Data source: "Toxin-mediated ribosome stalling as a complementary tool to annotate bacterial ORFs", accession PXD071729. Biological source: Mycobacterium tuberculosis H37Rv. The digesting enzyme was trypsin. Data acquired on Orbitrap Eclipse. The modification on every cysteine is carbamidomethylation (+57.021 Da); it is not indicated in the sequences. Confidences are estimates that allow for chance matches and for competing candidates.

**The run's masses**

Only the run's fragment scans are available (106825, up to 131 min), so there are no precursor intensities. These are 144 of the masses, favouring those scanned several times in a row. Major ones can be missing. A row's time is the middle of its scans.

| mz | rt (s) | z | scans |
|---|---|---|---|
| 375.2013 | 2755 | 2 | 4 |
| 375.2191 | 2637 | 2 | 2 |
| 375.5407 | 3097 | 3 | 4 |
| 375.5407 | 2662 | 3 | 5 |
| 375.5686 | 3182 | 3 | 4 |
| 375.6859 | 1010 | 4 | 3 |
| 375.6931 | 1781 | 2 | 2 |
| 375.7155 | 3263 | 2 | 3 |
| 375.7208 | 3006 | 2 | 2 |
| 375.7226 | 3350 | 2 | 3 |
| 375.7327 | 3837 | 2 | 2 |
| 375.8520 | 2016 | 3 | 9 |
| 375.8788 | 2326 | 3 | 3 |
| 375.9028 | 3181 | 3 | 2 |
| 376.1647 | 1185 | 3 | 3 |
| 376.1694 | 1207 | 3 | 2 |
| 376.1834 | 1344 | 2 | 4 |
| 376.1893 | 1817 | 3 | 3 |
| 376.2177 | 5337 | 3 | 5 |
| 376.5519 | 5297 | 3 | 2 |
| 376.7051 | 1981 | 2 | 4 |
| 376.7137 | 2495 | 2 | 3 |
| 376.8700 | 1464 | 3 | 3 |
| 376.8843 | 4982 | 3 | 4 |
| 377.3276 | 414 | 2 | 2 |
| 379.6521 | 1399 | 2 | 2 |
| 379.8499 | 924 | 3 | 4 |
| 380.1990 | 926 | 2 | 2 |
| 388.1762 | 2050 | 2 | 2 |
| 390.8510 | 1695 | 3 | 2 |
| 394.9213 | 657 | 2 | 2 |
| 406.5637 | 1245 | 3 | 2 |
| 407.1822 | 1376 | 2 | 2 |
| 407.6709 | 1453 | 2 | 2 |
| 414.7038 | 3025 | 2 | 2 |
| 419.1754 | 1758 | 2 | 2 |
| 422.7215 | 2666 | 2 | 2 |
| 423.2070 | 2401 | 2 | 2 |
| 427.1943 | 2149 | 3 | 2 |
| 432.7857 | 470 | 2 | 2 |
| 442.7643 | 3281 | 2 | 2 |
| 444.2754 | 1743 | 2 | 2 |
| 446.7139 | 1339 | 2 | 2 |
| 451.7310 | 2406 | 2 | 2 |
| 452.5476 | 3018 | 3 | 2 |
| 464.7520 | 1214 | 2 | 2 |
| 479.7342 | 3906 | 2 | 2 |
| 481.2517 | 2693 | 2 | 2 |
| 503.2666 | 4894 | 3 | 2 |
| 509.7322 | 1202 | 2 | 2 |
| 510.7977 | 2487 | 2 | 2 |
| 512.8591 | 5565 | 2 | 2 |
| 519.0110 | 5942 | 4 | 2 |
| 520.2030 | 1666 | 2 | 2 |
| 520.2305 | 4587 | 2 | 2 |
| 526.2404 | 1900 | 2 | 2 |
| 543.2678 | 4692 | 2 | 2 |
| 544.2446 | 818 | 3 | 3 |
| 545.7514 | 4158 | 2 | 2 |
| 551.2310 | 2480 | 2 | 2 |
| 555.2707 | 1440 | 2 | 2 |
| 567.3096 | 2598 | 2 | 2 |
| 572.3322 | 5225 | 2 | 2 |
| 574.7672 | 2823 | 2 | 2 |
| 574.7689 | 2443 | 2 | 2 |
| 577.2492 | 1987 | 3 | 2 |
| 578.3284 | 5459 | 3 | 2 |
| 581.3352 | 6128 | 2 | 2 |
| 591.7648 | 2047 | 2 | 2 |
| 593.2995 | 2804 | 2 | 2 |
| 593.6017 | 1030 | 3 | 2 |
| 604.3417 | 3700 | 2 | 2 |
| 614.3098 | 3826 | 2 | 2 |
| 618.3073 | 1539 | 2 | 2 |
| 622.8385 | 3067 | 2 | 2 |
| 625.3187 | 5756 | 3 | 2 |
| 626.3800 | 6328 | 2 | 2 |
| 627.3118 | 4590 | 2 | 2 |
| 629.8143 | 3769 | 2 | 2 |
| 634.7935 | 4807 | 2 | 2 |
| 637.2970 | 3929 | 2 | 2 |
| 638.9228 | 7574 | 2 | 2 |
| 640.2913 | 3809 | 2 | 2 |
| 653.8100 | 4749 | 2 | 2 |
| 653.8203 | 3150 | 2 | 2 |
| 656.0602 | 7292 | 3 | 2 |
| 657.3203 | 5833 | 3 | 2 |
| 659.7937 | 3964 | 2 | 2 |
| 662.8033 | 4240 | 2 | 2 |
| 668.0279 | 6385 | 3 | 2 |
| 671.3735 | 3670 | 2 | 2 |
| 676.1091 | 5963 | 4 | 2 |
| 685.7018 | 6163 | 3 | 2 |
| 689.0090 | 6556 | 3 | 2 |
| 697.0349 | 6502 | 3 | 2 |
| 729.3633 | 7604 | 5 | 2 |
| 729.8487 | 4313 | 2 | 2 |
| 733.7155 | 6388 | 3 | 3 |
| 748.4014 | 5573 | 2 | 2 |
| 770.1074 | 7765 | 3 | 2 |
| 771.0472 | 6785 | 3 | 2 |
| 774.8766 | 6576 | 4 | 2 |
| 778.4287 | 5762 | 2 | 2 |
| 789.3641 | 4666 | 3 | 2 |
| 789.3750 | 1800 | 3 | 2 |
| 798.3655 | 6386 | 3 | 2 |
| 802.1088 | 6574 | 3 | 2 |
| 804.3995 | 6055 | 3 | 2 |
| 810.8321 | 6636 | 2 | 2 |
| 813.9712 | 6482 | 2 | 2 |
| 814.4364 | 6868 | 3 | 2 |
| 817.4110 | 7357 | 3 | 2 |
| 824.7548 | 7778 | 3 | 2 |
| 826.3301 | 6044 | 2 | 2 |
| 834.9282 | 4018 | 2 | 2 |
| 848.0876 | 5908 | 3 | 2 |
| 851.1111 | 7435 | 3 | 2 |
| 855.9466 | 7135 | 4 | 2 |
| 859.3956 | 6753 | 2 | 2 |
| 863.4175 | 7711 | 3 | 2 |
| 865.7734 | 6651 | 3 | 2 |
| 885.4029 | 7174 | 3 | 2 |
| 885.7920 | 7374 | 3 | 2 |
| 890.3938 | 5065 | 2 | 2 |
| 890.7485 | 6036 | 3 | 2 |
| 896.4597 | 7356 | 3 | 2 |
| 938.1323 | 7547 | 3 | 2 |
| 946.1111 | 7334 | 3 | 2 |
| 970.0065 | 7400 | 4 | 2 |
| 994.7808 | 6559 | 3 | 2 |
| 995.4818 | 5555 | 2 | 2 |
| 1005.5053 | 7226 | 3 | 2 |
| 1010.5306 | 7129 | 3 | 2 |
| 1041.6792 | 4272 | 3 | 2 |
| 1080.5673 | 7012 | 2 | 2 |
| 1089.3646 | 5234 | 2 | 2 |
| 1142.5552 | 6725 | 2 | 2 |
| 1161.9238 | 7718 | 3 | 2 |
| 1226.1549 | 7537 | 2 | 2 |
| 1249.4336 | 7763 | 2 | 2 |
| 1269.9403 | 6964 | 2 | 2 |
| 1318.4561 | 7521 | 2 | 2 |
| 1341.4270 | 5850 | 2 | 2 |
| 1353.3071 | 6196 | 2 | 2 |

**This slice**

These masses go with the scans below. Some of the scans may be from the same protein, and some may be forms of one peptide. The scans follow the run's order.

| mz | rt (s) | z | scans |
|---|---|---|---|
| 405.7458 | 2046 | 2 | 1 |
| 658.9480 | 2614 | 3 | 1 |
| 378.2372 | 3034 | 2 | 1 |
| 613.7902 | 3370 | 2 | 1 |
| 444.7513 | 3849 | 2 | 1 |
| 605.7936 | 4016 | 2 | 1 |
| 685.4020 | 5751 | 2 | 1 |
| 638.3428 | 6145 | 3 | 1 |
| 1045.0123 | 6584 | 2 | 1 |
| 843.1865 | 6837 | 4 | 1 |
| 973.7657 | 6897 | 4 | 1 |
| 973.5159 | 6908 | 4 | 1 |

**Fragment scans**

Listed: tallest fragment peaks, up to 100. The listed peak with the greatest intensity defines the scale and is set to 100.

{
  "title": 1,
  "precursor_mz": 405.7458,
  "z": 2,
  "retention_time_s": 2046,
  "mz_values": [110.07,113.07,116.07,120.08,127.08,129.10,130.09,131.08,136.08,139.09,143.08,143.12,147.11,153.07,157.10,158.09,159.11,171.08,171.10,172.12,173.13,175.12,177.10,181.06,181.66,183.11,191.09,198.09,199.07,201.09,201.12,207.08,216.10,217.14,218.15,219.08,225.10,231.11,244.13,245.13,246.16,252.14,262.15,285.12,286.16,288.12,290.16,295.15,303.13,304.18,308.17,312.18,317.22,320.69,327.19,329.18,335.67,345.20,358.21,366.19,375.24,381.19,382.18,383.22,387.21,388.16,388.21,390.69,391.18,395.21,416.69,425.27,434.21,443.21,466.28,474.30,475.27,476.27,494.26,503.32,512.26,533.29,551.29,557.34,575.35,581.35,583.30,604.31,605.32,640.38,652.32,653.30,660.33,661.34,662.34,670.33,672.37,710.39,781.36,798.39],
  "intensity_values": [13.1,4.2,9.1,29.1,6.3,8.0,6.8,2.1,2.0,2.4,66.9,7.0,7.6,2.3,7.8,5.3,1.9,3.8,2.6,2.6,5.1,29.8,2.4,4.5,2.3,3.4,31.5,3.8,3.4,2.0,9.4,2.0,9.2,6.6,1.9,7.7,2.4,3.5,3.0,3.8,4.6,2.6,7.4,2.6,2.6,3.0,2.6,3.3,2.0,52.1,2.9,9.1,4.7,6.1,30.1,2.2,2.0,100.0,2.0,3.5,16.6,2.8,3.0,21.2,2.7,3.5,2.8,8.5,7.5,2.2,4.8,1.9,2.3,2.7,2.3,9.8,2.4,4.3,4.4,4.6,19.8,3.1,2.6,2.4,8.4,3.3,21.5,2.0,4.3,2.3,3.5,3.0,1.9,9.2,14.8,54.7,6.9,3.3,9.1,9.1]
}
What each peak is: 147.11 is y1, 317.22 is y3, 503.32 is y5, 640.38 is y6, 320.69 is y6++, 308.17 is b3, 395.21 is b4, 551.29 is b6, 129.10 is y1-H2O, 130.09 is y1-NH3, 312.18 is y6-NH3++, 290.16 is b3-H2O, 143.12 is a2, 110.07 is H immonium
Hits: {"GLHSVGIK": "strong"}
From: Putative cytochrome P450 141 (cyp141, P9WPL7)
Apparently also in the isolation window: SMLSQSAEAHR (3+, m/z 406.20): 175.12 is y1, 219.08 is b2, 383.22 is y3, 512.26 is y4, 583.30 is y5, 670.33 is y6, 798.39 is y7

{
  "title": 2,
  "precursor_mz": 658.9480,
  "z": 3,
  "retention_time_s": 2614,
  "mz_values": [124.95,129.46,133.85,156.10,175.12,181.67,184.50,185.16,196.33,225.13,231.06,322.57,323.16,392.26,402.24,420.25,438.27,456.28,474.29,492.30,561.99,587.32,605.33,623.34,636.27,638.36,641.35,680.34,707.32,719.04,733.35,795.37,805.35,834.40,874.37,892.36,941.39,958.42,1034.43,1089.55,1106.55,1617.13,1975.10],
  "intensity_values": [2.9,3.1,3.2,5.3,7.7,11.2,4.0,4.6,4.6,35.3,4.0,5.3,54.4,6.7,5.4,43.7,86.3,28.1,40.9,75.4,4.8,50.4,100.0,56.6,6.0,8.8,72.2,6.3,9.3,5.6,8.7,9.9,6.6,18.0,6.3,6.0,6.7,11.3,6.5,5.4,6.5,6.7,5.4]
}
What each peak is: 175.12 is y1, 636.27 is y5, 707.32 is y6, 941.39 is y8, 805.35 is b7, 892.36 is b8, 874.37 is b8-H2O
Hits: {"RFAADDESAASM[Oxidation]ATEACR": "strong"}
From: Mycobacterial beta-ketoacyl-[acyl-carrier-protein] synthase III (fabH, P9WNG3)

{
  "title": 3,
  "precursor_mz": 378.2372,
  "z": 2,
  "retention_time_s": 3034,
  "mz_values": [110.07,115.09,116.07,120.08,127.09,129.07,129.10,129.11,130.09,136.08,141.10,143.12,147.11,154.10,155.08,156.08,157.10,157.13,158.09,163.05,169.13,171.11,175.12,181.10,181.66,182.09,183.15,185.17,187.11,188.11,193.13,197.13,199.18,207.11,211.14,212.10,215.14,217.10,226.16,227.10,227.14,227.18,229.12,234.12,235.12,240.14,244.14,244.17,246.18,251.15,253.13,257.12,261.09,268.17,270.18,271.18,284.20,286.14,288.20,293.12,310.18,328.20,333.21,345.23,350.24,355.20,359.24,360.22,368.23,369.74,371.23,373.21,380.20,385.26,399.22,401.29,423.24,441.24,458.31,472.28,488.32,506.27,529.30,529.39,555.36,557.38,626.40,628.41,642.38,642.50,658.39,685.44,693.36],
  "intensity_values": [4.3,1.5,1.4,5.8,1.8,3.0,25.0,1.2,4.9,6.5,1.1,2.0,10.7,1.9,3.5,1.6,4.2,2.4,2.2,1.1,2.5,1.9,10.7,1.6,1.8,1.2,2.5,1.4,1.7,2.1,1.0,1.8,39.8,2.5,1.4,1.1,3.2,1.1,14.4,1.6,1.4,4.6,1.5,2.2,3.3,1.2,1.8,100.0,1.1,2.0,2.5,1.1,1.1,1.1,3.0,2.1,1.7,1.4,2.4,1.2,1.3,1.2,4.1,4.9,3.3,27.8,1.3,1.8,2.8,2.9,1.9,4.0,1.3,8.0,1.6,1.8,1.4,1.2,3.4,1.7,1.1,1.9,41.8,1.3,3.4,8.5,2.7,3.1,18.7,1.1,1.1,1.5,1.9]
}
What each peak is: 147.11 is y1, 244.17 is y2, 373.21 is y3, 472.28 is y4, 529.30 is y5, 642.38 is y6, 227.18 is b2, 284.20 is b3, 129.10 is y1-H2O, 130.09 is y1-NH3, 226.16 is y2-H2O, 227.14 is y2-NH3, 355.20 is y3-H2O, 199.18 is a2, 143.12 is int(LG-CO), 157.10 is int(GV), 171.11 is int(LG), 227.10 is int(EP), 229.12 is int(VE), 270.18 is int(LGV), 286.14 is int(GVE), 399.22 is int(LGVE)
Hits: {"LLGVEPK": "very strong"}
From: Putative cytochrome P450 141 (cyp141, P9WPL7)

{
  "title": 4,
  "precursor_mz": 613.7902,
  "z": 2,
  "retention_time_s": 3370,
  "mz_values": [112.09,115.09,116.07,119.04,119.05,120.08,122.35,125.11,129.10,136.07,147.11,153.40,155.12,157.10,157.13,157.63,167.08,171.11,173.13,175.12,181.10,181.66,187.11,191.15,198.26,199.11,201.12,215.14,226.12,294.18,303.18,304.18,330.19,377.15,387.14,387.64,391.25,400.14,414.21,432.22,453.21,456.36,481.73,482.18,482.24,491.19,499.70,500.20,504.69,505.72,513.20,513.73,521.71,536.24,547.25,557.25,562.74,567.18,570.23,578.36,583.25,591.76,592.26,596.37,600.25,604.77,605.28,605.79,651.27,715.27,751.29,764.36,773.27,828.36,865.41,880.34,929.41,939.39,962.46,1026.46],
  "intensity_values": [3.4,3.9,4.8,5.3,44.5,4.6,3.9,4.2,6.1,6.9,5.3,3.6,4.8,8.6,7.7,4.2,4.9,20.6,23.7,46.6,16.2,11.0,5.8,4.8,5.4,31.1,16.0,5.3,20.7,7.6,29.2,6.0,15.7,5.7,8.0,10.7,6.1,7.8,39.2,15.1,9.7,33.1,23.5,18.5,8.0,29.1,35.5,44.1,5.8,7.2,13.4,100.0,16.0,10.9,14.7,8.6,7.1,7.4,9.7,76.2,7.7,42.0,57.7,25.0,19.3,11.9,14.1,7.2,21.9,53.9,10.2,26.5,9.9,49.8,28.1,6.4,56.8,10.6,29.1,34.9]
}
What each peak is: 175.12 is y1, 453.21 is y3, 600.25 is y4, 715.27 is y5, 828.36 is y6, 929.41 is y7, 1026.46 is y8, 513.73 is y8++, 557.25 is y9++, 201.12 is b2, 536.24 is y4-CH4SO, 651.27 is y5-CH4SO, 764.36 is y6-CH4SO, 865.41 is y7-CH4SO, 962.46 is y8-CH4SO, 481.73 is y8-CH4SO++, 173.13 is a2, 605.28 is precursor-NH3++, 112.09 is R-NH3 immonium, 136.07 is Y immonium
Hits: {"LSPTIDM[Oxidation]YDR": "very strong"}
From: Mycobacterial beta-ketoacyl-[acyl-carrier-protein] synthase III (fabH, P9WNG3)

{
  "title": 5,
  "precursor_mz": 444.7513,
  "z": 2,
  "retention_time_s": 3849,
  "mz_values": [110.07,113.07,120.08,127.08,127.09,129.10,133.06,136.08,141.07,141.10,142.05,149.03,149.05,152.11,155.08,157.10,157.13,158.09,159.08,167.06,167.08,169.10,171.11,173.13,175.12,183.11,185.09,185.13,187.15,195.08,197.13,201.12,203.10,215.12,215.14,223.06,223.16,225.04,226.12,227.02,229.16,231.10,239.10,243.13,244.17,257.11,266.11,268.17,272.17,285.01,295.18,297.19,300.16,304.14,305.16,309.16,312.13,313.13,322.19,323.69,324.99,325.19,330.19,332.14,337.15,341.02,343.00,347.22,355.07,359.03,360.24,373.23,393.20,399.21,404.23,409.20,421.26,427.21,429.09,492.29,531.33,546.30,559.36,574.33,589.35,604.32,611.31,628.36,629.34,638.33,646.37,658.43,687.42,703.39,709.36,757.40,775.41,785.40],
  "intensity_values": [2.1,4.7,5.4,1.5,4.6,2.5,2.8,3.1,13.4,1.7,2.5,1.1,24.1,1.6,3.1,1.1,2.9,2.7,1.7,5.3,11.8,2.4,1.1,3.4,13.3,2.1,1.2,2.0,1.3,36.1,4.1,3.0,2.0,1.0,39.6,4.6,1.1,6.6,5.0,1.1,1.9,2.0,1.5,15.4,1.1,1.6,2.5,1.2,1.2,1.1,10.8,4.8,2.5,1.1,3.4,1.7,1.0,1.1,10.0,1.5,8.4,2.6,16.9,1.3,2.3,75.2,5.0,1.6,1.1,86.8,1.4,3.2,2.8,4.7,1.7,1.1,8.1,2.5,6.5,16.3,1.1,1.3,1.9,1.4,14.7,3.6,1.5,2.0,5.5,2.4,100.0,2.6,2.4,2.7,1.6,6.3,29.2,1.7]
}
What each peak is: 175.12 is y1, 322.19 is y2, 421.26 is y3, 492.29 is y4, 589.35 is y5, 295.18 is y5++, 646.37 is y6, 323.69 is y6++, 775.41 is y7, 243.13 is b2, 300.16 is b3, 158.09 is y1-NH3, 305.16 is y2-NH3, 404.23 is y3-NH3, 629.34 is y6-NH3, 757.40 is y7-H2O, 215.14 is a2, 226.12 is int(GPA), 268.17 is int(PAV), 325.19 is int(GPAV), 120.08 is F immonium
Hits: {"LEGPAVFR": "very strong"}
From: Mycobacterial beta-ketoacyl-[acyl-carrier-protein] synthase III (fabH, P9WNG3)

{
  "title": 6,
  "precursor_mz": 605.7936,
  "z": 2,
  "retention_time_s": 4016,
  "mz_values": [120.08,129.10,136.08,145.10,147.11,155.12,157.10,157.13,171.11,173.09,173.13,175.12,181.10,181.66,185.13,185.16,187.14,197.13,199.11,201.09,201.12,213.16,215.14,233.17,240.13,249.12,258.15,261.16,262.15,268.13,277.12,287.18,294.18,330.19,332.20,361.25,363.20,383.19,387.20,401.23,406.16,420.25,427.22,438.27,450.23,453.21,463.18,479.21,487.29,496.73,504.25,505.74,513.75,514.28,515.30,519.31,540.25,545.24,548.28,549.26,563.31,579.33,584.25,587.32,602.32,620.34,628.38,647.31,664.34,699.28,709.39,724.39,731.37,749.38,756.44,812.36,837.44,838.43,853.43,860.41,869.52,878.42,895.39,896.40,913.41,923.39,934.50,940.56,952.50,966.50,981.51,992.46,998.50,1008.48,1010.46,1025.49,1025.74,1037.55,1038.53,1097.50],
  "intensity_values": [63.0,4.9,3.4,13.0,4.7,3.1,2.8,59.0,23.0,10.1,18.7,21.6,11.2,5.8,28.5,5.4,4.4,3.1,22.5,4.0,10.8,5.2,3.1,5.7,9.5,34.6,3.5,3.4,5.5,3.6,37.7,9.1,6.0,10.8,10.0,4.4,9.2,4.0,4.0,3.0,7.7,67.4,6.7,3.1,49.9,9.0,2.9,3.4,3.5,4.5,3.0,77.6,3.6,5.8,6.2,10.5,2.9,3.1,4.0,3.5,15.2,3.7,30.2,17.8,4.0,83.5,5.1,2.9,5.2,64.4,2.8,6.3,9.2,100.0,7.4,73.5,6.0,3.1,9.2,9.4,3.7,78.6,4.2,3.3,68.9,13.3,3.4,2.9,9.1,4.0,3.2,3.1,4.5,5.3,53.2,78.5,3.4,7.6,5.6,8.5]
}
Relative to scan 4, the neutral mass is about 15.99 Da lighter. Shared peaks include scan 4's b2, y1 and y3. Moved by the same mass: that scan's y4 to 584.25, y5 to 699.28, y6 to 812.36, y7 to 913.41, y8 to 1010.46.
What each peak is: 175.12 is y1, 453.21 is y3, 584.25 is y4, 699.28 is y5, 812.36 is y6, 913.41 is y7, 1010.46 is y8, 505.74 is y8++, 1097.50 is y9, 549.26 is y9++, 201.12 is b2, 992.46 is y8-H2O, 496.73 is y8-H2O++, 173.13 is a2, 427.22 is int(PTID), 136.08 is Y immonium
Hits: {"LSPTIDMYDR": "very strong"}
From: Mycobacterial beta-ketoacyl-[acyl-carrier-protein] synthase III (fabH, P9WNG3)
Apparently also in the isolation window: SSPALQLGVSPR (2+, m/z 606.34): 515.30 is y5, 628.38 is y6, 756.44 is y7, 869.52 is y8, 940.56 is y9

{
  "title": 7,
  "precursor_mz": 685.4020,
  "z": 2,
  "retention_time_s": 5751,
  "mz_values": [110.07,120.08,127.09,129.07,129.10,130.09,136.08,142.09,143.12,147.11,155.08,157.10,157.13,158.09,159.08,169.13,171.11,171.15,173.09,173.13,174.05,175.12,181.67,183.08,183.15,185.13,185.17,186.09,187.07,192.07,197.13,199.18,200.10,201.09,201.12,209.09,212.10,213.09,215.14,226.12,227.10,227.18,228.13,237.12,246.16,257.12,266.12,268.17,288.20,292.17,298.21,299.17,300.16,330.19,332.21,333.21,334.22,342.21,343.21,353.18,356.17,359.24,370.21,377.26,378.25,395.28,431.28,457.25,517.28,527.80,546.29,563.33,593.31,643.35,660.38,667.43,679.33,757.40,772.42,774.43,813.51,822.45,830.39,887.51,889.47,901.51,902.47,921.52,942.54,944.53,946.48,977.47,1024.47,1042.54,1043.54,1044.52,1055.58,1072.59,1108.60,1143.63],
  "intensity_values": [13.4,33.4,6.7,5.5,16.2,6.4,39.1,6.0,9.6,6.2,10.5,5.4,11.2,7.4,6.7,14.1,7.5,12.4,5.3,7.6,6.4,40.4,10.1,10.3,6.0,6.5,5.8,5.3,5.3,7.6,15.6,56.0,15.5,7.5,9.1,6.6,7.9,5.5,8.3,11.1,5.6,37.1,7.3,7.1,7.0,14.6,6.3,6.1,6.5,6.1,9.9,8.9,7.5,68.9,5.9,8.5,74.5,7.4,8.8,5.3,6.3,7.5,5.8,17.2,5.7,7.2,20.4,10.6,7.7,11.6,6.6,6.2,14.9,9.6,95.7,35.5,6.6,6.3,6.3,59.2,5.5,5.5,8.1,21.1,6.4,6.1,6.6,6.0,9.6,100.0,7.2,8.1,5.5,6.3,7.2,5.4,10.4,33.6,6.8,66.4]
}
What each peak is: 175.12 is y1, 246.16 is y2, 359.24 is y3, 563.33 is y5, 660.38 is y6, 774.43 is y7, 887.51 is y8, 944.53 is y9, 1072.59 is y10, 1143.63 is y11, 227.18 is b2, 298.21 is b3, 158.09 is y1-NH3, 342.21 is y3-NH3, 643.35 is y6-NH3, 757.40 is y7-NH3, 199.18 is a2, 127.09 is int(PG-CO), 143.12 is int(GL-CO), 155.08 is int(PG), 157.13 is int(LA-CO), 171.11 is int(GL), 185.13 is int(LA), 186.09 is int(QG), 200.10 is int(AQ), 212.10 is int(NP), 228.13 is int(LN), 257.12 is int(AQG), 299.17 is int(QGL), 370.21 is int(LAQG), 120.08 is F immonium
Hits: {"LLAQGLNPGFIAR": "very strong"}
From: Putative cytochrome P450 141 (cyp141, P9WPL7)

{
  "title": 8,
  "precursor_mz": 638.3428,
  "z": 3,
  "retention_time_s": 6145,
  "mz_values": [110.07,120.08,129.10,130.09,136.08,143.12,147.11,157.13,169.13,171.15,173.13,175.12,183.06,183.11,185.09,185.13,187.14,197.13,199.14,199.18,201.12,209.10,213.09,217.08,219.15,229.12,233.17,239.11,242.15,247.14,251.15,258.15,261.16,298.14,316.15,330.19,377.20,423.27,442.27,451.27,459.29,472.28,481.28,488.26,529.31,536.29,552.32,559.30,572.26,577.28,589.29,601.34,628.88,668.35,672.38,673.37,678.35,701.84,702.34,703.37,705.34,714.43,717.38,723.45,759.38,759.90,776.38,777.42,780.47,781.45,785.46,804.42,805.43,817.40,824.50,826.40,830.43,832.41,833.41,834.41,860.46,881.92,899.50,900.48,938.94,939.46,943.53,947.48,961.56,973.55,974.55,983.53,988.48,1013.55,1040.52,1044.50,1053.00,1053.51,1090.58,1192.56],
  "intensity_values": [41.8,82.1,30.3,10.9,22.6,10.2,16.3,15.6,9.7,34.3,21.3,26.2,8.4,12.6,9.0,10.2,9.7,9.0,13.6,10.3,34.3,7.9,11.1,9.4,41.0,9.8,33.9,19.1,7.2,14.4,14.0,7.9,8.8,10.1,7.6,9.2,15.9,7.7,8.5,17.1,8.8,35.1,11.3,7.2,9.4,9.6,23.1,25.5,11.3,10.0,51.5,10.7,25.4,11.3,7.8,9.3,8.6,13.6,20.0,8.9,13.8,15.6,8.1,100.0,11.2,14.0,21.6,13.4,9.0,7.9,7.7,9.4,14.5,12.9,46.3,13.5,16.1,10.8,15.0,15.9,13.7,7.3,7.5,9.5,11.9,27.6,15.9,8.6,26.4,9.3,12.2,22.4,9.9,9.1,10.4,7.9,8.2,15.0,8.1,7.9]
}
What each peak is: 175.12 is y1, 488.26 is y4, 559.30 is y5, 672.38 is y6, 860.46 is y8, 973.55 is y9, 601.34 is y11++, 442.27 is b4, 826.40 is b8, 678.35 is y13-H2O++, 261.16 is b5-H2O++, 974.55 is y9 iso1
Hits: {"KLAEPGDDLLSTIAQANR at M+1": "strong"}
From: Putative cytochrome P450 141 (cyp141, P9WPL7)

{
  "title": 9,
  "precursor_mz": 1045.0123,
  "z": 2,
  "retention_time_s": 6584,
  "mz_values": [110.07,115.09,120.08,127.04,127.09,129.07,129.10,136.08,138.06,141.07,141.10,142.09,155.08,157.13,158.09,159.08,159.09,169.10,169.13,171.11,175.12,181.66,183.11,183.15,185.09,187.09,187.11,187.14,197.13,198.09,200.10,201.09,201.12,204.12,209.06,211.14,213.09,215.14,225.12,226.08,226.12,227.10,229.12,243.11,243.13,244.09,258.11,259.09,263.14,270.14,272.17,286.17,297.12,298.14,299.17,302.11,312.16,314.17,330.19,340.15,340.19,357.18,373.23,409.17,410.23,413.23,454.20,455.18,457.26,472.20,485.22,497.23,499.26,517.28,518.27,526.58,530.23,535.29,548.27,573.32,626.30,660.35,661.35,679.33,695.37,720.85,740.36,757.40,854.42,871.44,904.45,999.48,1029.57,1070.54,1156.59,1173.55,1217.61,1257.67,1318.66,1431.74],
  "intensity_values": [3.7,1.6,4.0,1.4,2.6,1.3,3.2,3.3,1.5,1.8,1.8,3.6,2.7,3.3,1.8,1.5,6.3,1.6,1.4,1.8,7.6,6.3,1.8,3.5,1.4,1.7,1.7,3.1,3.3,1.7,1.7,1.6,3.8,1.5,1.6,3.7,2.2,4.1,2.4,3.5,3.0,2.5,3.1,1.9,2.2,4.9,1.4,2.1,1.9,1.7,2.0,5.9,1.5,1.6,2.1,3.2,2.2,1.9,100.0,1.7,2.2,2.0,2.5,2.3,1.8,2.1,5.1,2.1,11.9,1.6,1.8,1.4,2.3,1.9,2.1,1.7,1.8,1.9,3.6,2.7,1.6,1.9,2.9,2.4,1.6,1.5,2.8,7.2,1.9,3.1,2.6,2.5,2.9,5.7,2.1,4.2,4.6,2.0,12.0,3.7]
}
What each peak is: 263.14 is y2, 573.32 is y5, 660.35 is y6, 757.40 is y7, 871.44 is y8, 999.48 is y9, 1070.54 is y10, 1217.61 is y11, 1318.66 is y12, 1431.74 is y13, 244.09 is b2, 357.18 is b3, 472.20 is b4, 499.26 is y4-NH3, 740.36 is y7-NH3, 226.08 is b2-H2O, 340.15 is b3-NH3, 454.20 is b4-H2O, 455.18 is b4-NH3, 854.42 is b7-H2O, 530.23 is int(DIDW), 120.08 is F immonium, 159.09 is W immonium
Hits: {"QDIDWITFAQNPSGPRPF": "very strong"}
From: Mycobacterial beta-ketoacyl-[acyl-carrier-protein] synthase III (fabH, P9WNG3)

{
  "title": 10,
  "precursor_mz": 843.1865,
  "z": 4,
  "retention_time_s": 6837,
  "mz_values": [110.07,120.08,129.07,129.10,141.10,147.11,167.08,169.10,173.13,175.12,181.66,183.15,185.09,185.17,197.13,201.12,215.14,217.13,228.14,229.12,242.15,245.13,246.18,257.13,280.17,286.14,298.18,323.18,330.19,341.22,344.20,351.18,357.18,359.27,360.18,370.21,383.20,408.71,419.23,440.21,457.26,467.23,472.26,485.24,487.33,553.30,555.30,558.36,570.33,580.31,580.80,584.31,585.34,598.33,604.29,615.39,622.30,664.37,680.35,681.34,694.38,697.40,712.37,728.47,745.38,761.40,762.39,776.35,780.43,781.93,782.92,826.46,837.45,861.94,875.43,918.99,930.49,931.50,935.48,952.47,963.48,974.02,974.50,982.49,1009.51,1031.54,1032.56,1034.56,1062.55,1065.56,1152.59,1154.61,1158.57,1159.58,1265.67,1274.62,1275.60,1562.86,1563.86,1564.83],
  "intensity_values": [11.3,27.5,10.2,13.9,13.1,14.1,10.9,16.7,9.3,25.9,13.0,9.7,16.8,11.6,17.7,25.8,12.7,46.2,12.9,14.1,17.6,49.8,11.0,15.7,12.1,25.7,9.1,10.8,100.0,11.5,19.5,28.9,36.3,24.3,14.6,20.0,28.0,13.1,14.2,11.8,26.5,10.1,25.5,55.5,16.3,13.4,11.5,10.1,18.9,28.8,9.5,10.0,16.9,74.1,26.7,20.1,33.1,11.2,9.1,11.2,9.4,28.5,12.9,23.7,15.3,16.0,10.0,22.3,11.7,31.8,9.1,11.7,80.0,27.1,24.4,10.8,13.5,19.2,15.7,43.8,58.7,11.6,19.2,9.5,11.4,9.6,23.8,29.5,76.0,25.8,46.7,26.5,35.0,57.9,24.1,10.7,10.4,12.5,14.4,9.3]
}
What each peak is: 175.12 is y1, 555.30 is y5, 780.43 is y7, 837.45 is y8, 419.23 is y8++, 952.47 is y9, 1065.56 is y10, 1152.59 is y11, 1265.67 is y12, 1562.86 is y15, 781.93 is y15++, 861.94 is y16++, 974.50 is y27+++, 351.18 is b4, 622.30 is b7, 360.18 is b8++, 408.71 is b9++, 963.48 is b10, 1062.55 is b11, 580.31 is b12++, 604.29 is b7-H2O, 694.38 is b14-H2O++, 323.18 is a4, 935.48 is a10, 1034.56 is a11, 280.17 is int(PSL-H2O), 286.14 is int(IDG), 298.18 is int(PSL), 341.22 is int(VQL), 344.20 is int(PFV), 383.20 is int(IDGP), 472.26 is int(PFVQ), 745.38 is int(PFVQLC), 110.07 is H immonium, 120.08 is F immonium, 1563.86 is y15 iso1
Hits: {"AAAHPSSPPFVPFVQLCPSLLSIDGPQHTAAR at M+1": "strong", "AAAHPSSPPFVPFVQ[Deamidated]LCPSLLSIDGPQHTAAR": "very weak"}
The 1 Da shift has two readings: isotope or deamidation.
From: Putative cytochrome P450 141 (cyp141, P9WPL7)

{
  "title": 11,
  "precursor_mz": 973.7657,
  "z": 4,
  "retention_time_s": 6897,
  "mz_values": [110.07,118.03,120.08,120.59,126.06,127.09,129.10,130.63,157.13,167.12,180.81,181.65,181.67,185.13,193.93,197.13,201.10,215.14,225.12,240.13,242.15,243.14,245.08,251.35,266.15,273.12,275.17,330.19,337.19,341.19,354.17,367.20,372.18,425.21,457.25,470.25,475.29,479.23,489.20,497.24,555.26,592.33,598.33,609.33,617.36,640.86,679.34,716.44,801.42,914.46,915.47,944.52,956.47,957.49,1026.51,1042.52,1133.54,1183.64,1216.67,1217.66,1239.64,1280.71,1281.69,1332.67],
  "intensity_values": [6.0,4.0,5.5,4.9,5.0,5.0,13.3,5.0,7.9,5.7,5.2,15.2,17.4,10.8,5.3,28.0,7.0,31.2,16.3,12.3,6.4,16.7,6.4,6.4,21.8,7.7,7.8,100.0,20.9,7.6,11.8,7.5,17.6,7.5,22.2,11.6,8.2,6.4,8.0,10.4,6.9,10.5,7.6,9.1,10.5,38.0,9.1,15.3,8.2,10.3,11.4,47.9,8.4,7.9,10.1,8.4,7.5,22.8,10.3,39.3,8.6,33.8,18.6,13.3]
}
What each peak is: 275.17 is y3, 475.29 is y5, 617.36 is y7, 716.44 is y8, 944.52 is y10, 1183.64 is y13, 592.33 is y13++, 1280.71 is y14, 640.86 is y14++, 185.13 is b2, 129.10 is y1-H2O, 167.12 is b2-H2O, 497.24 is b6-NH3, 609.33 is b7-H2O, 157.13 is a2, 240.13 is int(PAA), 242.15 is int(AGL), 266.15 is int(PPA), 273.12 is int(SNA), 337.19 is int(PPAA), 367.20 is int(TPPA), 470.25 is int(PMVAA), 110.07 is H immonium, 120.08 is F immonium
Hits: {"ALSNAGLSAADIDGVIVTTNTHFLQTPPAAPMVAASLGAK at M+1": "weak"}
From: Mycobacterial beta-ketoacyl-[acyl-carrier-protein] synthase III (fabH, P9WNG3), if the peptide is right

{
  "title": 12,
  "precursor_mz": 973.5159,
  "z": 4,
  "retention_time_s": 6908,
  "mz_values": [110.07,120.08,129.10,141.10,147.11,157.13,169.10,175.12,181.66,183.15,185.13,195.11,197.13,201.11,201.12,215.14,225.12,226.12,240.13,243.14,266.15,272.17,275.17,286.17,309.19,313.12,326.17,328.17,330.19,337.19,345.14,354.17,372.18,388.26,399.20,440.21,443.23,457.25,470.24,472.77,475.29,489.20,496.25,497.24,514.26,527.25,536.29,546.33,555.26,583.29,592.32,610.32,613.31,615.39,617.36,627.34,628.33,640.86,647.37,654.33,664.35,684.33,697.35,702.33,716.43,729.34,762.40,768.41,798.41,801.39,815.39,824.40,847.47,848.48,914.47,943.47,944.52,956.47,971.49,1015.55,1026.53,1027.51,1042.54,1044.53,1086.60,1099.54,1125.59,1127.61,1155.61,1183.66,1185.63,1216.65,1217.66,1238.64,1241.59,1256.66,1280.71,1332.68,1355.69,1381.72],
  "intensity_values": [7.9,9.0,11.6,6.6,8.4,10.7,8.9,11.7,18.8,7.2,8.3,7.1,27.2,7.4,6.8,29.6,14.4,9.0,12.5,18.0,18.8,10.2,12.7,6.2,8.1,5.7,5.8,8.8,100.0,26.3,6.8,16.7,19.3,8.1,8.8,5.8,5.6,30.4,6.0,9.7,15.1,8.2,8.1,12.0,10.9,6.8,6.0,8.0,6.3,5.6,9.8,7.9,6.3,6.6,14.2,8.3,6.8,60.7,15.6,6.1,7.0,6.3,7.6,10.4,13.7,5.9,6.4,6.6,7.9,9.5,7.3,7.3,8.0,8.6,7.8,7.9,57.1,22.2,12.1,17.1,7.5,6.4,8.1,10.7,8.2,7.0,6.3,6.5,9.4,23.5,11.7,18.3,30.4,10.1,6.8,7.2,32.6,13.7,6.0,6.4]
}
What each peak is: 147.11 is y1, 275.17 is y3, 388.26 is y4, 475.29 is y5, 546.33 is y6, 617.36 is y7, 716.43 is y8, 847.47 is y9, 944.52 is y10, 472.77 is y10++, 1015.55 is y11, 1086.60 is y12, 1183.66 is y13, 592.32 is y13++, 1280.71 is y14, 640.86 is y14++, 185.13 is b2, 514.26 is b6, 627.34 is b7, 971.49 is b11, 1355.69 is b15, 129.10 is y1-H2O, 201.12 is y2-NH3, 440.21 is b5-NH3, 496.25 is b6-H2O, 497.24 is b6-NH3, 610.32 is b7-NH3, 697.35 is b8-NH3, 157.13 is a2, 240.13 is int(PAA), 266.15 is int(PPA), 328.17 is int(PMV), 337.19 is int(PPAA), 399.20 is int(APMV), 470.24 is int(PMVAA), 110.07 is H immonium, 120.08 is F immonium, 848.48 is y9 iso1
Hits: {"ALSNAGLSAADIDGVIVTTNTHFLQTPPAAPMVAASLGAK": "strong"}
From: Mycobacterial beta-ketoacyl-[acyl-carrier-protein] synthase III (fabH, P9WNG3)

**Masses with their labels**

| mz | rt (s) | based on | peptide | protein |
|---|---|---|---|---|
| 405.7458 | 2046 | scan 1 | GLHSVGIK | cyp141 |
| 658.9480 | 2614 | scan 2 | RFAADDESAASM[Oxidation]ATEACR | fabH |
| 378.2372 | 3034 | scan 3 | LLGVEPK | cyp141 |
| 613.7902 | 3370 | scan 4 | LSPTIDM[Oxidation]YDR | fabH |
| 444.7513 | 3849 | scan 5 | LEGPAVFR | fabH |
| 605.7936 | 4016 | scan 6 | LSPTIDMYDR | fabH |
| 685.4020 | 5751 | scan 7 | LLAQGLNPGFIAR | cyp141 |
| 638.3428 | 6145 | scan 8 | KLAEPGDDLLSTIAQANR at M+1 | cyp141 |
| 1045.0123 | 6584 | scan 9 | QDIDWITFAQNPSGPRPF | fabH |
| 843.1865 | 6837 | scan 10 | AAAHPSSPPFVPFVQLCPSLLSIDGPQHTAAR at M+1 | cyp141 |
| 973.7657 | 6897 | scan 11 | ALSNAGLSAADIDGVIVTTNTHFLQTPPAAPMVAASLGAK at M+1 (uncertain) | fabH, if the peptide is right |
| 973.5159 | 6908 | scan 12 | ALSNAGLSAADIDGVIVTTNTHFLQTPPAAPMVAASLGAK | fabH |

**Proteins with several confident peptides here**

- Scans 1, 3, 7, 8 and 10: 5 peptides of Putative cytochrome P450 141 (cyp141, P9WPL7). These scans cover residues 65-96, 98-110, 151-157, 198-215 and 385-392 of its 400 residues.
- Scans 2, 4, 5, 6, 9 and 12: 5 peptides of Mycobacterial beta-ketoacyl-[acyl-carrier-protein] synthase III (fabH, P9WNG3). These scans cover residues 53-70, 72-111, 152-161, 201-218 and 221-228 of its 335 residues. Scan 11 may belong here too.